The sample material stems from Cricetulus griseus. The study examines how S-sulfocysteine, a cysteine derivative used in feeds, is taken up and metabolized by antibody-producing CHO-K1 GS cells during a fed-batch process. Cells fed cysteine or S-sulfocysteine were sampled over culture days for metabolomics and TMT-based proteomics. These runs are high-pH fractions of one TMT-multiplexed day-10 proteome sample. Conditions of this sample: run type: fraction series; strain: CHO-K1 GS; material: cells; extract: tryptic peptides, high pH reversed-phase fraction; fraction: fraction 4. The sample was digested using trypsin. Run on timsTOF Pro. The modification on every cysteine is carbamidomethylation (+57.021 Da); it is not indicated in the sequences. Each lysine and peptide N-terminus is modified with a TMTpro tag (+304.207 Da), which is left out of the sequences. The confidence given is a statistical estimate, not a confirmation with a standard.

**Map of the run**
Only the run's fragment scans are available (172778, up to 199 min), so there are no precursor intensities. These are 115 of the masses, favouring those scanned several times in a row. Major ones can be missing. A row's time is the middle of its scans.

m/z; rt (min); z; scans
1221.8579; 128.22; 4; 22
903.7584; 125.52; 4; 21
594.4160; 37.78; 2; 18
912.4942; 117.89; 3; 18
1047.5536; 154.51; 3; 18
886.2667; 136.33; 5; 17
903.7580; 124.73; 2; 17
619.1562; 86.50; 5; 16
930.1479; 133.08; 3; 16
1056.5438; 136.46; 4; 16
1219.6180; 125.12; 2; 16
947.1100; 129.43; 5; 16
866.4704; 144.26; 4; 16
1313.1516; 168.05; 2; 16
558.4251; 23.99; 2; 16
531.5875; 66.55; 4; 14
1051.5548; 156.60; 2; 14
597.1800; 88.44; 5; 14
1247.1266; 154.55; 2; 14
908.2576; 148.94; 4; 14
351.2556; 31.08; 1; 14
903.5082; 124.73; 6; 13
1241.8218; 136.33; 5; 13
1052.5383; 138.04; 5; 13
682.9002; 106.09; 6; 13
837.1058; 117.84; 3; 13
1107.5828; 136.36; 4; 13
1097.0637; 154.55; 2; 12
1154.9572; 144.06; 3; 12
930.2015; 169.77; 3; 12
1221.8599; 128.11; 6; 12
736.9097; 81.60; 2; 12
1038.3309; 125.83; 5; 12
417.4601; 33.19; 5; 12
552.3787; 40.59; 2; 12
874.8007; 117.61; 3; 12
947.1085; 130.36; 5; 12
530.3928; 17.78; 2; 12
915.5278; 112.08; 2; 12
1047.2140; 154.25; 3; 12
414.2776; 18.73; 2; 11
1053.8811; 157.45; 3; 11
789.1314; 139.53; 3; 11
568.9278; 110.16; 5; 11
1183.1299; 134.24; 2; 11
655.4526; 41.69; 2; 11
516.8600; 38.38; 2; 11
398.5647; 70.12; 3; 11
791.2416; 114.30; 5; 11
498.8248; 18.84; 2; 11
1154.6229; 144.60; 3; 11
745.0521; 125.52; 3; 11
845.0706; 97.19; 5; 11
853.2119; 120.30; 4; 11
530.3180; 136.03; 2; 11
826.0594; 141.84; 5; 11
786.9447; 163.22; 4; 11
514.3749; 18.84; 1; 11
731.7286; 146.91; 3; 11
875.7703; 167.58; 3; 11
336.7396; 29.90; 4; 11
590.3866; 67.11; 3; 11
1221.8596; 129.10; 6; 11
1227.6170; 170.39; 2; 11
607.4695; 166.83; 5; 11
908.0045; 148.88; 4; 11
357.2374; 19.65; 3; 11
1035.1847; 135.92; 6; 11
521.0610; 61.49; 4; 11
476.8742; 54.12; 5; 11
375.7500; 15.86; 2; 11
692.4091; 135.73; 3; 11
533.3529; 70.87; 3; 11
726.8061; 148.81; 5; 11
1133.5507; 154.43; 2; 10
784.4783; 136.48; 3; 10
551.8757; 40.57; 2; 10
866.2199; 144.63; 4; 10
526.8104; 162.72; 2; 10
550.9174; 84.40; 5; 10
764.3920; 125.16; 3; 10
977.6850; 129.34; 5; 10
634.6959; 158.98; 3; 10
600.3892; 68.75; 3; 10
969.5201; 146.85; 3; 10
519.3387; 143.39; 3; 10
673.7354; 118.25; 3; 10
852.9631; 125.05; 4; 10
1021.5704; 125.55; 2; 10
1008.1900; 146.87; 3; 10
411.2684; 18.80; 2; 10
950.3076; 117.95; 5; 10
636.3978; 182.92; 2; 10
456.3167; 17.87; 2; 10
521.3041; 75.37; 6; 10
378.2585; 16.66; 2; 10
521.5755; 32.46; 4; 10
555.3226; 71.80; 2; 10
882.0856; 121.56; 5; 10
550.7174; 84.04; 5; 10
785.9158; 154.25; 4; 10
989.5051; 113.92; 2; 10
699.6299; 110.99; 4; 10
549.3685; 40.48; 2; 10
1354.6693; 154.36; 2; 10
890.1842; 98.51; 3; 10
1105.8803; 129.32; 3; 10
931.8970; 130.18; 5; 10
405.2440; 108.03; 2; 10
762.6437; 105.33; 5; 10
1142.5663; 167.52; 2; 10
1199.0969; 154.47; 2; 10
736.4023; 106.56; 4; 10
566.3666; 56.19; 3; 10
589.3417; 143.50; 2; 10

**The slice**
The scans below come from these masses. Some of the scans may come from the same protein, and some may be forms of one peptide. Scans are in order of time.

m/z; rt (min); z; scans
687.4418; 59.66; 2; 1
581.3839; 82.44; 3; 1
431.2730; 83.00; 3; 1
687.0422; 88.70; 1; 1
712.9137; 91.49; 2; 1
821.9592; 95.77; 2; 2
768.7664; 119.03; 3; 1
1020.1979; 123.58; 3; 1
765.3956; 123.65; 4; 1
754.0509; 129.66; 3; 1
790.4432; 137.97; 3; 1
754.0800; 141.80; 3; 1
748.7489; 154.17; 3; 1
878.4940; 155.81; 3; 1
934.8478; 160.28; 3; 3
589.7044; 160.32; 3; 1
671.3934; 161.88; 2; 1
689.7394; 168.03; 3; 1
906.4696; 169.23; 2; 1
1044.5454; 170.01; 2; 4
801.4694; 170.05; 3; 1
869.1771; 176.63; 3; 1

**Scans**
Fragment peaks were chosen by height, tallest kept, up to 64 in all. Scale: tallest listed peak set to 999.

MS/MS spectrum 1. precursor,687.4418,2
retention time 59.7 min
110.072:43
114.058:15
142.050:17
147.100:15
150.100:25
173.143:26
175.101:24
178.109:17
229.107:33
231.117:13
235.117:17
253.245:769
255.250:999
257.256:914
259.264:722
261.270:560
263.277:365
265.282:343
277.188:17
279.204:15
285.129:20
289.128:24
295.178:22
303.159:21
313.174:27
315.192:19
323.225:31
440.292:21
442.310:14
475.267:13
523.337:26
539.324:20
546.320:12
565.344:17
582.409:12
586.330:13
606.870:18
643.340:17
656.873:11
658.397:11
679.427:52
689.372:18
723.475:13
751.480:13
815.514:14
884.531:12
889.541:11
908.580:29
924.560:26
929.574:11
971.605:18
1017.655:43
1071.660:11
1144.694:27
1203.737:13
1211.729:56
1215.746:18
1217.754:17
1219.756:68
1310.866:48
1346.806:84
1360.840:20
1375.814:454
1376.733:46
Labelled peaks: nothing assigned
Rank 1: no reliable match

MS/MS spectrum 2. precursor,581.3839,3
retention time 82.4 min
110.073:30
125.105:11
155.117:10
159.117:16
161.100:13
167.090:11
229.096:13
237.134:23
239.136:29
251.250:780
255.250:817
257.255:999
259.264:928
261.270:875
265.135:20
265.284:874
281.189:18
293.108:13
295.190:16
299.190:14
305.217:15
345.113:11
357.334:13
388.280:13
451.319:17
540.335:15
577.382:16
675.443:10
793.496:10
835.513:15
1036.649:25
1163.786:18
Labelled peaks: {"305.217": "cleaved tag", "451.319": "y1", "540.335": "b5++", "835.513": "y5"}
Rank 1: KVADGLVK
Estimated confidence: 0.90

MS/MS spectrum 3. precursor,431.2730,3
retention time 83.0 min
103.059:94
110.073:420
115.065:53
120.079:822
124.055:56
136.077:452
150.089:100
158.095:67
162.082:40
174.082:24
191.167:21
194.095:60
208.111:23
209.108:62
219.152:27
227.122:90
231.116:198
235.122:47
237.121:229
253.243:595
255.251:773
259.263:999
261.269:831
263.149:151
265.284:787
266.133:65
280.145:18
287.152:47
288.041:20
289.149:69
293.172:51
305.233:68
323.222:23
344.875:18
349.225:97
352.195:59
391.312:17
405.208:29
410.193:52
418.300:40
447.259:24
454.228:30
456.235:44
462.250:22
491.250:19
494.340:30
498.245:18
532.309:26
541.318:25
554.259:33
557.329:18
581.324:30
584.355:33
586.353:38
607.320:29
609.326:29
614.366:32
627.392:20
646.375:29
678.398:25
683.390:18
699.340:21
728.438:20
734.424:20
Labelled peaks: nothing assigned
Rank 1: no confident match

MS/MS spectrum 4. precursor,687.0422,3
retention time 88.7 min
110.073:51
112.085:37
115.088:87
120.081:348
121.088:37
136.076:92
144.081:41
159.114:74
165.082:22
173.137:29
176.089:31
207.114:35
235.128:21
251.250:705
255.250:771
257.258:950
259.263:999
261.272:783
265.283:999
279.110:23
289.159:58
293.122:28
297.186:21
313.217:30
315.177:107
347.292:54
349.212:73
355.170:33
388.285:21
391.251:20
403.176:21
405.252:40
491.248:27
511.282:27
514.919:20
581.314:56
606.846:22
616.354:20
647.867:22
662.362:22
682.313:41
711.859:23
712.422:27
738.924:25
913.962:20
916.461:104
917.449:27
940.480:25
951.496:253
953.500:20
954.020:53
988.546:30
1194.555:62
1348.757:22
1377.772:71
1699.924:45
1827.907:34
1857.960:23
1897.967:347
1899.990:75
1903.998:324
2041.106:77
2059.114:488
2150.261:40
Labelled peaks: {"120.081": "F immonium", "136.076": "Y immonium", "315.177": "y3-H2O", "581.314": "y5", "606.846": "b5-H2O++", "916.461": "y8", "1194.555": "y10", "1377.772": "b6", "2059.114": "p"}
Rank 1: KQYDSFTFTASR
Estimated confidence: 0.35

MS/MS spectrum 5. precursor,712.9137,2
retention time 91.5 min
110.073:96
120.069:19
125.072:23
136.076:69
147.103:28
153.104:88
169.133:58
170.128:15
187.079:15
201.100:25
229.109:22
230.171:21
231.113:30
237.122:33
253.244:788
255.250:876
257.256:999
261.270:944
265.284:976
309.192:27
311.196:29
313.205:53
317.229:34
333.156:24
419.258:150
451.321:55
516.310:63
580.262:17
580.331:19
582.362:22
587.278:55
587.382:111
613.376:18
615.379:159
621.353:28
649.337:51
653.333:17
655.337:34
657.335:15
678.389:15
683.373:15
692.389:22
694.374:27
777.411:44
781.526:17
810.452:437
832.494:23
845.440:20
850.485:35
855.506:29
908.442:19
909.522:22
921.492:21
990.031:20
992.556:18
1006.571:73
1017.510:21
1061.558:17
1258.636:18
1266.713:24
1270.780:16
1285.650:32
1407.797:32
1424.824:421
Labelled peaks: {"419.258": "b1", "451.321": "y1", "516.310": "b2", "582.362": "y2", "587.382": "a3", "615.379": "b3", "810.452": "y4", "909.522": "y5", "1006.571": "y6", "1424.824": "p"}
Rank 1: NPVPMMK
Estimated confidence: 0.65

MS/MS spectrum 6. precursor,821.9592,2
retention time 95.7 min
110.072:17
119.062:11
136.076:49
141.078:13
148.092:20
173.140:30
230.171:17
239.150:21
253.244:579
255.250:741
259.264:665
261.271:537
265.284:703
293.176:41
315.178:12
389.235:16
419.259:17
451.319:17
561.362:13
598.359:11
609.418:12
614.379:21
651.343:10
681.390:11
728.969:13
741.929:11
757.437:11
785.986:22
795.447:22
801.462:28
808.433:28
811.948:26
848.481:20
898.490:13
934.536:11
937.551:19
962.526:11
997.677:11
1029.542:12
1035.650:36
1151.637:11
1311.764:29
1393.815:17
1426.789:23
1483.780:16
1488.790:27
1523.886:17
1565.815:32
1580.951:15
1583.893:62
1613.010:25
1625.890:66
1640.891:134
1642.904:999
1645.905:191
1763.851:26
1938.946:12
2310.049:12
Labelled peaks: {"136.076": "Y immonium", "419.259": "b1", "451.319": "y1", "614.379": "y2", "681.390": "b3", "795.447": "b4", "848.481": "y4", "962.526": "y5", "1029.542": "b6", "1642.904": "p"}
Rank 1: NVYNSFYK
Estimated confidence: 0.90

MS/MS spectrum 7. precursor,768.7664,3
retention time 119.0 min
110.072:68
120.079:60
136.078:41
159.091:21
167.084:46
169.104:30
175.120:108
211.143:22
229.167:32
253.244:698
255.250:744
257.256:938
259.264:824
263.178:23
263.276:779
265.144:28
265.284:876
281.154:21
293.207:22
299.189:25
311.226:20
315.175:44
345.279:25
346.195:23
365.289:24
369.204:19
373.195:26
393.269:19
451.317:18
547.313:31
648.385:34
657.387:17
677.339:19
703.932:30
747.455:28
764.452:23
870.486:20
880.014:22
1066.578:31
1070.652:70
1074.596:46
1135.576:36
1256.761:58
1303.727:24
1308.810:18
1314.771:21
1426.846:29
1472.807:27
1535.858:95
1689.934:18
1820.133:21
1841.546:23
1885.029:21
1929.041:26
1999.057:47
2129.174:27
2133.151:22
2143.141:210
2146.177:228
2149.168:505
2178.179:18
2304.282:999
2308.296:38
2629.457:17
Labelled peaks: {"120.079": "F immonium", "175.120": "y1", "547.313": "y4", "648.385": "b7-H2O++", "657.387": "b7++", "764.452": "b9++", "870.486": "b11-H2O++", "1070.652": "b4", "1135.576": "y10", "1256.761": "b6", "1426.846": "b8", "1929.041": "y14", "1999.057": "b13-H2O", "2304.282": "p"}
Rank 1: AKFDVSGLTTEQMLR
Estimated confidence: 0.90

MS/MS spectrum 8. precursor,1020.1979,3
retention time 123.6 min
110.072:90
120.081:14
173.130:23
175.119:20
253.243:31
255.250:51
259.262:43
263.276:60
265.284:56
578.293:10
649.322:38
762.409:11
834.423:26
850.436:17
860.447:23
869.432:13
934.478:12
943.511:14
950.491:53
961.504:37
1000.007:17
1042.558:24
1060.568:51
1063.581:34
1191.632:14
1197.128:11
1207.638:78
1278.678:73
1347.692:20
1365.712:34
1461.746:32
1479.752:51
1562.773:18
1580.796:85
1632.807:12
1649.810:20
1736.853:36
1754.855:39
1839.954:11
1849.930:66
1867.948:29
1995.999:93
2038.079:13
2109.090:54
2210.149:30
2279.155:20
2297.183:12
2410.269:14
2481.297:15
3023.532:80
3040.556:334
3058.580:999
Labelled peaks: {"110.072": "H immonium", "120.081": "F immonium", "175.119": "y1", "578.293": "y5", "649.322": "y6", "762.409": "y7", "834.423": "b13++", "860.447": "b5", "869.432": "b14-NH3++", "934.478": "b15++", "950.491": "y9", "961.504": "b6", "1000.007": "y19++", "1042.558": "b7-H2O", "1060.568": "b7", "1063.581": "y10", "1191.632": "y11", "1197.128": "b20-NH3++", "1207.638": "b8", "1278.678": "b9", "1347.692": "b10-H2O", "1365.712": "b10", "1461.746": "b11-H2O", "1479.752": "b11", "1562.773": "b12-H2O", "1580.796": "b12", "1649.810": "b13-H2O", "1736.853": "b14-H2O", "1754.855": "b14", "1839.954": "a15", "1849.930": "b15-H2O", "1867.948": "b15", "1995.999": "b16", "2109.090": "b17", "2210.149": "b18", "2279.155": "b19-H2O", "2297.183": "b19", "2410.269": "b20", "2481.297": "b21", "3058.580": "p"}
Rank 1: FAAEHTVFASNTSSLQITSIANSTTR
Estimated confidence: 0.99

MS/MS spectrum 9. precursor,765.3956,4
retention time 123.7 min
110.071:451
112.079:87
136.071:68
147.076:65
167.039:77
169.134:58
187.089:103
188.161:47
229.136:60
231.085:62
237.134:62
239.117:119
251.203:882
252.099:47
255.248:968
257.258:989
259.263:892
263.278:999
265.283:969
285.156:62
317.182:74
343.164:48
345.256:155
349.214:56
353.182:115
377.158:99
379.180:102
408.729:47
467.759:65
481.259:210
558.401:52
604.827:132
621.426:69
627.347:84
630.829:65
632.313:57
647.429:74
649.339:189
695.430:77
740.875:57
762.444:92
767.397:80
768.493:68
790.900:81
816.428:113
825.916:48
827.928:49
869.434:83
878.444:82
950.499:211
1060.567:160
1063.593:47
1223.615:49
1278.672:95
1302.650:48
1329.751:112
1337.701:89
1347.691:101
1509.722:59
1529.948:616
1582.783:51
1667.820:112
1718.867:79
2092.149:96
The same neutral mass as scan 8, at another charge and at about the same time. Shared peaks include that scan's b7, b9, y9 and y10.
Labelled peaks: {"110.071": "H immonium", "481.259": "b6++", "630.829": "b9-H2O++", "649.339": "y6", "790.900": "b12++", "825.916": "b13-NH3++", "869.434": "b14-NH3++", "950.499": "y9", "1060.567": "b7", "1063.593": "y10", "1278.672": "b9", "1347.691": "b10-H2O", "1667.820": "b13"}
Rank 1: FAAEHTVFASNTSSLQITSIANSTTR
Estimated confidence: 0.90

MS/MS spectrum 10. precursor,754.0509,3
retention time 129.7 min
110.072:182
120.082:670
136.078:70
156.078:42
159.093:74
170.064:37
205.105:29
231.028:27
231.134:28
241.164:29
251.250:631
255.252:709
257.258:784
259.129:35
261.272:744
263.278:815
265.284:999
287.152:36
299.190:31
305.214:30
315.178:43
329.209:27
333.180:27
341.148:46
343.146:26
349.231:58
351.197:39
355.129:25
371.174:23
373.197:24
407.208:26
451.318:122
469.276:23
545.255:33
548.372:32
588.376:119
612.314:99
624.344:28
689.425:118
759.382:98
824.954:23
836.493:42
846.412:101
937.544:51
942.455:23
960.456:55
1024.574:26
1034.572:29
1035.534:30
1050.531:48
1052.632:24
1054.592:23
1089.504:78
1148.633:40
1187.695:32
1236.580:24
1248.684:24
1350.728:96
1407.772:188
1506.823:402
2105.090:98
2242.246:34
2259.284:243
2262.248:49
Labelled peaks: {"110.072": "H immonium", "120.082": "F immonium", "305.214": "cleaved tag", "451.318": "y1", "469.276": "y5++", "588.376": "y2", "612.314": "b2", "689.425": "y3", "759.382": "b3", "836.493": "y4", "846.412": "b4", "937.544": "y5", "942.455": "b5-H2O", "960.456": "b5", "1024.574": "y6", "1089.504": "b6", "1236.580": "b7"}
Rank 1: FCFSNEFSTFTHK
Estimated confidence: 0.99

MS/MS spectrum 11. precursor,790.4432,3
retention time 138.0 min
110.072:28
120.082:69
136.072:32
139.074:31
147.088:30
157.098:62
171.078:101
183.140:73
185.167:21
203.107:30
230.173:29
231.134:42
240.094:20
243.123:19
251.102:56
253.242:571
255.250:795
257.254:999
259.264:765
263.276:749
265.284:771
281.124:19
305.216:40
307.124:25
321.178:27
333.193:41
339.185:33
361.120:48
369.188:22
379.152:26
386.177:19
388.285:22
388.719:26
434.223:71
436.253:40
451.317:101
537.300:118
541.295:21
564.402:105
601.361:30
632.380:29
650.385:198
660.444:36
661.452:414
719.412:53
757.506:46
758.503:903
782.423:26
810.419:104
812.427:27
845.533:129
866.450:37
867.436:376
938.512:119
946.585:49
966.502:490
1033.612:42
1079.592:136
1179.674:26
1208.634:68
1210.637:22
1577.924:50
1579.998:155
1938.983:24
Labelled peaks: {"436.253": "b1", "451.317": "y1", "537.300": "b2", "564.402": "y2", "632.380": "b3-H2O", "650.385": "b3", "661.452": "y3", "758.503": "y4", "782.423": "a4", "810.419": "b4", "845.533": "y5", "867.436": "b5", "938.512": "a6", "946.585": "y6", "966.502": "b6", "1033.612": "y7", "1079.592": "b7", "1208.634": "b8"}
Rank 1: MTICGVLEQSTSPPLK
Estimated confidence: 0.99

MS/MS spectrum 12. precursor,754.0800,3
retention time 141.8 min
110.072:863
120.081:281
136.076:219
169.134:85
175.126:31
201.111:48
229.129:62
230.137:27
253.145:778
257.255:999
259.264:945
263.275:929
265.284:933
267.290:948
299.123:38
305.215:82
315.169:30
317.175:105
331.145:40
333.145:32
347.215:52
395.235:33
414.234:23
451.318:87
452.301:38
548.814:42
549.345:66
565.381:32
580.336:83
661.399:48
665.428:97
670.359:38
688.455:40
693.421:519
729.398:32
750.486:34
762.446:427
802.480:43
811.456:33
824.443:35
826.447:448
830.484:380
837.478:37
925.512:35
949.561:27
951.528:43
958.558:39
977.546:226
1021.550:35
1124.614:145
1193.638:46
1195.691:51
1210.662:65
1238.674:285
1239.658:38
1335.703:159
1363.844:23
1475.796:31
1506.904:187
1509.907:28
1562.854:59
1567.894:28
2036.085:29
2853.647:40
Labelled peaks: {"110.072": "H immonium", "120.081": "F immonium", "305.215": "cleaved tag", "451.318": "y1", "580.336": "b3", "665.428": "a4", "693.421": "b4", "729.398": "y3", "762.446": "y4-CH4SO", "802.480": "a5", "826.447": "y4", "830.484": "b5", "925.512": "y5", "977.546": "b6", "1124.614": "b7", "1210.662": "a8", "1238.674": "b8", "1335.703": "b9"}
Rank 1: FAGLHFFNPVPMM[+15.9949]K
Estimated confidence: 0.55
Other candidates: FAGLHFFNPVPM[+15.9949]MK, 0.45

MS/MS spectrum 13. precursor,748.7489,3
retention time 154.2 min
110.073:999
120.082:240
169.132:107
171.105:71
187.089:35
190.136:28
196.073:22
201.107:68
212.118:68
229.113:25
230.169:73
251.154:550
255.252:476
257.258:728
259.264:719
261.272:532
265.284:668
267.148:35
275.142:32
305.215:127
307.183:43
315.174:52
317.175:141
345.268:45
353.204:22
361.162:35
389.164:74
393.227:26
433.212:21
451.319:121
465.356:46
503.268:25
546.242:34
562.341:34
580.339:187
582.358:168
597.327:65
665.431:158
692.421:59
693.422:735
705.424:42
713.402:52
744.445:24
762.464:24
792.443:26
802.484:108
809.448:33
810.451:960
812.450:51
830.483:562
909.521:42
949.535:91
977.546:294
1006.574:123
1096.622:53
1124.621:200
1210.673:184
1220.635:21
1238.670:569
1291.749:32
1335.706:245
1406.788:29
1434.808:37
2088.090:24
Labelled peaks: {"110.073": "H immonium", "120.082": "F immonium", "305.215": "cleaved tag", "451.319": "y1", "546.242": "internal HFFN", "580.339": "b3", "582.358": "y2", "665.431": "a4", "693.422": "b4", "713.402": "y3", "792.443": "y4-H2O", "802.484": "a5", "810.451": "y4", "830.483": "b5", "909.521": "y5", "977.546": "b6", "1006.574": "y6", "1096.622": "a7", "1124.621": "b7", "1210.673": "a8", "1220.635": "b8-H2O", "1238.670": "b8", "1335.706": "b9"}
Rank 1: FAGLHFFNPVPMMK
Estimated confidence: 0.99

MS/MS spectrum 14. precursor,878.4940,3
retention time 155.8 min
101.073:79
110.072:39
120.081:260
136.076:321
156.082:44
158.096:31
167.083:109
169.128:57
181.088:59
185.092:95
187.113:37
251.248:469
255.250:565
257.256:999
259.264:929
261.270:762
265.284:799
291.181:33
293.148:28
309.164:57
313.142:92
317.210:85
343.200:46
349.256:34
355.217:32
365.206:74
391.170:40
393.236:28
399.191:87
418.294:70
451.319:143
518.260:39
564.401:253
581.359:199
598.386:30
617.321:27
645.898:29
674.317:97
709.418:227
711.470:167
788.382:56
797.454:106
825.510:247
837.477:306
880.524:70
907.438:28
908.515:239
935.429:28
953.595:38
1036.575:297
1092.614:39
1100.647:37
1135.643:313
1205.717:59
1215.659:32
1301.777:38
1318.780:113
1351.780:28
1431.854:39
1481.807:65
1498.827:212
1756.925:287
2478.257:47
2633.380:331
Labelled peaks: {"120.081": "F immonium", "136.076": "Y immonium", "418.294": "b1", "451.319": "y1", "564.401": "y2", "581.359": "b2", "674.317": "internal PSVDFQ", "709.418": "b3", "711.470": "y3", "825.510": "y4", "837.477": "b4", "880.524": "a5", "908.515": "b5", "1036.575": "b6", "1100.647": "y6", "1135.643": "b7", "1215.659": "y7", "1481.807": "y10-NH3", "1498.827": "y10"}
Rank 1: LYQQAQVPSVDFQNFLK
Estimated confidence: 0.99

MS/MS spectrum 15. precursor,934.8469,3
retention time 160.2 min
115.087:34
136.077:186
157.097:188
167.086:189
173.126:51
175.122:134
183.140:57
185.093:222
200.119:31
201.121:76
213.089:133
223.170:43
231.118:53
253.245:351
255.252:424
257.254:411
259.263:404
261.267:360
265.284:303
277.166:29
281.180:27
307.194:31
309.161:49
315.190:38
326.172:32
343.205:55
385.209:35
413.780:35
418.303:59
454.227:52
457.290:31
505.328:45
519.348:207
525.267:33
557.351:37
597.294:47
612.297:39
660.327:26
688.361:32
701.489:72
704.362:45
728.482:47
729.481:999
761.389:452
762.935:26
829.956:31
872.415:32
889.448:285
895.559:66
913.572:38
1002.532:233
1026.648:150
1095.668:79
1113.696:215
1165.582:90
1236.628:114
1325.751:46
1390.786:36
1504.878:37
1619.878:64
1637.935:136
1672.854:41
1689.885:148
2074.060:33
Labelled peaks: {"136.077": "Y immonium", "157.097": "internal PS-CO", "175.122": "y1", "185.093": "internal PS", "213.089": "internal PD", "326.172": "internal PDL", "343.205": "y3-H2O", "385.209": "internal PSIS", "418.303": "b1", "454.227": "internal PDLQ", "519.348": "b2", "525.267": "internal PDLQA", "701.489": "a4", "704.362": "y6", "729.481": "b4", "761.389": "y7", "872.415": "y8-NH3", "889.448": "y8", "895.559": "b6-H2O", "913.572": "b6", "1002.532": "y9", "1026.648": "b7", "1095.668": "b8-H2O", "1113.696": "b8", "1165.582": "y10", "1236.628": "y11", "1325.751": "b10", "1637.935": "b13", "1672.854": "y15-NH3", "1689.885": "y15", "2074.060": "y19"}
Rank 1: LTPIPSISPDLQAYLQGNTQVSR
Estimated confidence: 0.99

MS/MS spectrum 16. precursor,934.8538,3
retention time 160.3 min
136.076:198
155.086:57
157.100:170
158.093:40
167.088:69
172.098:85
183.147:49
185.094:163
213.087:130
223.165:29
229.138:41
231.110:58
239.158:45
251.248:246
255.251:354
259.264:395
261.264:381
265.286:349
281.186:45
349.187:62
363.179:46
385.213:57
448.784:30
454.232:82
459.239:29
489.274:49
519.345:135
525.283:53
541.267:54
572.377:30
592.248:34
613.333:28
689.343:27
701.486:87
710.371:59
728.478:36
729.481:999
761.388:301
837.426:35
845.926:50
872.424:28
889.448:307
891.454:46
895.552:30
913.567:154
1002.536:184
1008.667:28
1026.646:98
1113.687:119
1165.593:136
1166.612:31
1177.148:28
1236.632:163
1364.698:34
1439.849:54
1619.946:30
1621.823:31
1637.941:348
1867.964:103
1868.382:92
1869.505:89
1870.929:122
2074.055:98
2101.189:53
The same precursor as scan 15 and at about the same time. Shared peaks include scan 15's b8, b13, y7, y8, y9, y10, y11 and y19.
Labelled peaks: {"136.076": "Y immonium", "158.093": "y1-NH3", "213.087": "internal PD", "454.232": "internal PDLQ", "489.274": "y4", "519.345": "b2", "701.486": "a4", "729.481": "b4", "761.388": "y7", "872.424": "y8-NH3", "889.448": "y8", "895.552": "b6-H2O", "913.567": "b6", "1002.536": "y9", "1026.646": "b7", "1113.687": "b8", "1165.593": "y10", "1236.632": "y11", "1364.698": "y12", "1619.946": "b13-H2O", "1637.941": "b13", "2074.055": "y19"}
Rank 1: LTPIPSISPDLQAYLQGNTQVSR
Estimated confidence: 0.99

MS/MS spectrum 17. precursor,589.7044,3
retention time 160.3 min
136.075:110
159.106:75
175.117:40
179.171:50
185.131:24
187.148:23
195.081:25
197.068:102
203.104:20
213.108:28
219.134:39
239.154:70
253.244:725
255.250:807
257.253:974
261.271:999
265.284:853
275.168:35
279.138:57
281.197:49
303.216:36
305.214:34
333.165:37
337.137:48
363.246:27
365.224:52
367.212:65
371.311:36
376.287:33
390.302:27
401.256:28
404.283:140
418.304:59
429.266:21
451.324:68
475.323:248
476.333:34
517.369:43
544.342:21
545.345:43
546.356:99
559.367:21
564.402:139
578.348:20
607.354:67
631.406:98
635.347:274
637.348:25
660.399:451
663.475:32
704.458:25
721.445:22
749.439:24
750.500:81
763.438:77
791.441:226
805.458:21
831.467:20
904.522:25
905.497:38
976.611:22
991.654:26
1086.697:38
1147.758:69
Labelled peaks: {"305.214": "cleaved tag", "390.302": "a1", "418.304": "b1", "451.324": "y1", "475.323": "b2", "545.345": "y7-H2O++", "546.356": "b3", "564.402": "y2", "660.399": "b4", "663.475": "y3", "750.500": "y4", "791.441": "b5", "904.522": "b6"}
Rank 1: LGANMLISVLK
Estimated confidence: 0.99

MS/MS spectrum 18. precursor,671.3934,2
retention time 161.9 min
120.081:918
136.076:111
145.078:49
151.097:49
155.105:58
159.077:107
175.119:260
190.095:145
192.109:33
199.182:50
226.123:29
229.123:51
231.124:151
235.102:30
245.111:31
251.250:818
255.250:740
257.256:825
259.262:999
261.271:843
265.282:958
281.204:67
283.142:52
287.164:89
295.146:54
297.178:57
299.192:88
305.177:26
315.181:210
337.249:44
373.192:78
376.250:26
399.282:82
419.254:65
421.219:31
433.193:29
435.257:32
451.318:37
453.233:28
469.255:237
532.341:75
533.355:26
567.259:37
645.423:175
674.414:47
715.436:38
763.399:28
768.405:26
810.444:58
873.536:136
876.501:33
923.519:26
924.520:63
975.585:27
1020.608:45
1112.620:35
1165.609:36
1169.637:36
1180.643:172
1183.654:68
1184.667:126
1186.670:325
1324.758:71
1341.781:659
Labelled peaks: {"120.081": "F immonium", "175.119": "y1", "419.254": "b1", "469.255": "y3", "532.341": "b2", "567.259": "y4-NH3", "645.423": "b3", "810.444": "y6", "873.536": "b5", "1020.608": "b6", "1341.781": "p"}
Rank 1: NLLIDFFR
Estimated confidence: 0.99

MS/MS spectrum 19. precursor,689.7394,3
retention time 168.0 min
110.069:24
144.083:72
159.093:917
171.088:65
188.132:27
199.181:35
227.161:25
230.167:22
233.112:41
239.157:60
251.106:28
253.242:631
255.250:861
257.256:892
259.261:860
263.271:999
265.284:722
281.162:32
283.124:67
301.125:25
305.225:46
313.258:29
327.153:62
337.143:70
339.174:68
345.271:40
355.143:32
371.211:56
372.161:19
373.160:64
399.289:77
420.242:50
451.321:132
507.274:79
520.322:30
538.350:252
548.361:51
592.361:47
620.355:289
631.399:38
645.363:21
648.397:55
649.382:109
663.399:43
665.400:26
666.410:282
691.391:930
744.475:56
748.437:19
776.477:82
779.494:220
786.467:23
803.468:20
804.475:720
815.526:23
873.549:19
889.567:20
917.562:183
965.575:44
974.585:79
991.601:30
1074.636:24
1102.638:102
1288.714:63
Labelled peaks: {"159.093": "W immonium", "420.242": "b1", "451.321": "y1", "507.274": "b2", "538.350": "y2", "592.361": "a3", "620.355": "b3", "648.397": "y3-H2O", "649.382": "y3-NH3", "663.399": "a4", "666.410": "y3", "691.391": "b4", "779.494": "y4", "786.467": "b5-H2O", "804.475": "b5", "889.567": "a6", "917.562": "b6", "965.575": "y5", "974.585": "b7", "1102.638": "b8", "1288.714": "b9"}
Rank 1: DSLALLGQWLQSK
Estimated confidence: 0.99

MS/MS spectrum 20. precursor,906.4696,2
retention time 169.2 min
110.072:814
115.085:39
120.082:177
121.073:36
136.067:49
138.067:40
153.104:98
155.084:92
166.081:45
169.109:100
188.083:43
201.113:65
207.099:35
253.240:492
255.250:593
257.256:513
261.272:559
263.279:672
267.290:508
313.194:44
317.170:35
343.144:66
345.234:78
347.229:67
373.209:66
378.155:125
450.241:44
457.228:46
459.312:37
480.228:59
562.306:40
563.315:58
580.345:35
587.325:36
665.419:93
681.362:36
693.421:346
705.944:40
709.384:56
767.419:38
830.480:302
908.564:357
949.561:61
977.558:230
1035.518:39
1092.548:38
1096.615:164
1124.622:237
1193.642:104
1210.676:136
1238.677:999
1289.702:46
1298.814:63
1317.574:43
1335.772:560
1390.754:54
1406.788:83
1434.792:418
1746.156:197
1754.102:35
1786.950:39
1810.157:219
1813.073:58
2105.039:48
Compared with scan 13, the neutral mass is about 432.30 Da lighter. Recurring here: scan 13's b3, b4, b5, b6, b7 and b8. Moved by the same mass: that scan's y4 to 378.155 (y3 here).
Labelled peaks: {"110.072": "H immonium", "120.082": "F immonium", "378.155": "y3", "580.345": "b3", "693.421": "b4", "709.384": "b10-NH3++", "830.480": "b5", "949.561": "a6", "977.558": "b6", "1124.622": "b7", "1210.676": "a8", "1238.677": "b8", "1434.792": "b10"}
Rank 1: FAGLHFFNPVPMM
Estimated confidence: 0.98

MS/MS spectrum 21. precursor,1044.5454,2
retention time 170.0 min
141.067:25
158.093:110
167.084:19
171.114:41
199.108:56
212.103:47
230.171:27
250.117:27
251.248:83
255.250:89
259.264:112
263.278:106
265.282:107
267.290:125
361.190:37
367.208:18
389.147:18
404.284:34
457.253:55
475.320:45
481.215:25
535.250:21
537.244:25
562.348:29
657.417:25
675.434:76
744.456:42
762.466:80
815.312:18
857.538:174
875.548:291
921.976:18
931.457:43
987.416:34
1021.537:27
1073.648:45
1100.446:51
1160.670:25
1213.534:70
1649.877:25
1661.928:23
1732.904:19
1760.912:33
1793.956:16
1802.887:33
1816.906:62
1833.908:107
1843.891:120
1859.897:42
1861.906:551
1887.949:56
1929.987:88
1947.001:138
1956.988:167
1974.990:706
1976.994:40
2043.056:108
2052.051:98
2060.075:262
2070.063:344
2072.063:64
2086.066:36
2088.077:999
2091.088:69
Labelled peaks: nothing assigned
Rank 1: unidentified

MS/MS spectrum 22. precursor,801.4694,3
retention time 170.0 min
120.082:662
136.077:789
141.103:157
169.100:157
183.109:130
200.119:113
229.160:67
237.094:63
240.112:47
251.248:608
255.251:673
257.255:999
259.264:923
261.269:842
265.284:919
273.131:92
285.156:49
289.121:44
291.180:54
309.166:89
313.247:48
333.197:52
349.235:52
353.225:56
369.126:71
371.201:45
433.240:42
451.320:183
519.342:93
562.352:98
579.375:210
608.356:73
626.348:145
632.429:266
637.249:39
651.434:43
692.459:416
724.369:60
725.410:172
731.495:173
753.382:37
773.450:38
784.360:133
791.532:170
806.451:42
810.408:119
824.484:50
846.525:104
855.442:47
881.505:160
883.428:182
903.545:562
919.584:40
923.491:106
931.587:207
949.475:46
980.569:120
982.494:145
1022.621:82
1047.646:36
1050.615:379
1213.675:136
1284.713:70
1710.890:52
Labelled peaks: {"120.082": "F immonium", "136.077": "Y immonium", "451.320": "y1", "519.342": "b2", "562.352": "y2-NH3", "579.375": "y2", "632.429": "b3", "692.459": "y3", "731.495": "b4", "791.532": "y4", "846.525": "b5", "903.545": "b6", "919.584": "y5", "1022.621": "a7", "1047.646": "y6", "1050.615": "b7", "1213.675": "b8", "1284.713": "b9"}
Rank 1: TLLVDGFYAAQQVLQK
Estimated confidence: 0.99

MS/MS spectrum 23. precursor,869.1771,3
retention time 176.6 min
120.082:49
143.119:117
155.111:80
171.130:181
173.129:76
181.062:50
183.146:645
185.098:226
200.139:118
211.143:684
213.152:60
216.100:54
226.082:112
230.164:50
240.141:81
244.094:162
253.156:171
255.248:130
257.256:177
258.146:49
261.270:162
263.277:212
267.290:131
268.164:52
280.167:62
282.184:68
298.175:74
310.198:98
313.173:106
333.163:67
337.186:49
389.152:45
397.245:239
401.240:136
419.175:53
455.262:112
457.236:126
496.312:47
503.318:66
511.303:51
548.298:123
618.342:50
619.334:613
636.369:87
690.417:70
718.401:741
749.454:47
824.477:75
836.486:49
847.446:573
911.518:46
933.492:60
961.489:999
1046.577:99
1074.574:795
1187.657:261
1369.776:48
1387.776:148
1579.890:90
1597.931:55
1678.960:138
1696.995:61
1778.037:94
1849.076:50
Labelled peaks: nothing assigned
Rank 1: none found

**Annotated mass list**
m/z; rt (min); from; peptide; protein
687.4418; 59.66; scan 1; not assigned; -
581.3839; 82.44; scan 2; KVADGLVK; Dctn3
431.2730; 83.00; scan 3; not assigned; -
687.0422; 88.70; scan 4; KQYDSFTFTASR (only a guess); Tmed7, if the peptide is right
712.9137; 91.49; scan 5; NPVPMMK (uncertain); Hadh, if the peptide is right
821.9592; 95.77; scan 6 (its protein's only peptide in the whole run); NVYNSFYK; Snx8 (rests on one peptide)
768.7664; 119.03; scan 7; AKFDVSGLTTEQMLR; Prune1
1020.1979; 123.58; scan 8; FAAEHTVFASNTSSLQITSIANSTTR; Hadh
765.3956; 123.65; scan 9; FAAEHTVFASNTSSLQITSIANSTTR; Hadh
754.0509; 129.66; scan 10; FCFSNEFSTFTHK; Tmed7
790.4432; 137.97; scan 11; MTICGVLEQSTSPPLK; Prune1
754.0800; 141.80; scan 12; FAGLHFFNPVPMM[+15.9949]K (site uncertain); Hadh
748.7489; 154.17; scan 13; FAGLHFFNPVPMMK; Hadh
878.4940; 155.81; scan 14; LYQQAQVPSVDFQNFLK; Tmlhe
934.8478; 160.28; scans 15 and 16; LTPIPSISPDLQAYLQGNTQVSR; Prune1
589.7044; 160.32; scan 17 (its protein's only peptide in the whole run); LGANMLISVLK; Methionyl-tRNA formyltransferase, mitochondrial (G3HUZ2) (rests on one peptide)
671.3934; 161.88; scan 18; NLLIDFFR; Rpf2
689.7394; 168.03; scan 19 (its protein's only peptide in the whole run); DSLALLGQWLQSK; Oma1 (rests on one peptide)
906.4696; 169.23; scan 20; FAGLHFFNPVPMM; Hadh
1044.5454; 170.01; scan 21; not assigned; -
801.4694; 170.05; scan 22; TLLVDGFYAAQQVLQK; Tmlhe
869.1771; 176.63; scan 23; not assigned; -

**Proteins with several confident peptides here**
- Scans 7, 11, 15 and 16: 3 peptides of Exopolyphosphatase PRUNE1 (Prune1, G3H2Y2). These scans cover residues 221-235 and 310-348 of its 452 residues.
- Scans 8, 9, 12, 13 and 20: 3 peptides of Hydroxyacyl-coenzyme A dehydrogenase, mitochondrial (Hadh, A0A9J7F9H9). These scans cover residues 137-162 and 166-179 of its 314 residues. Scan 5 may belong here too.
- Scans 14 and 22: 2 peptides of Trimethyllysine dioxygenase, mitochondrial (Tmlhe, A0A8C2M2M3). These scans cover residues 156-172 and 269-284 of its 421 residues.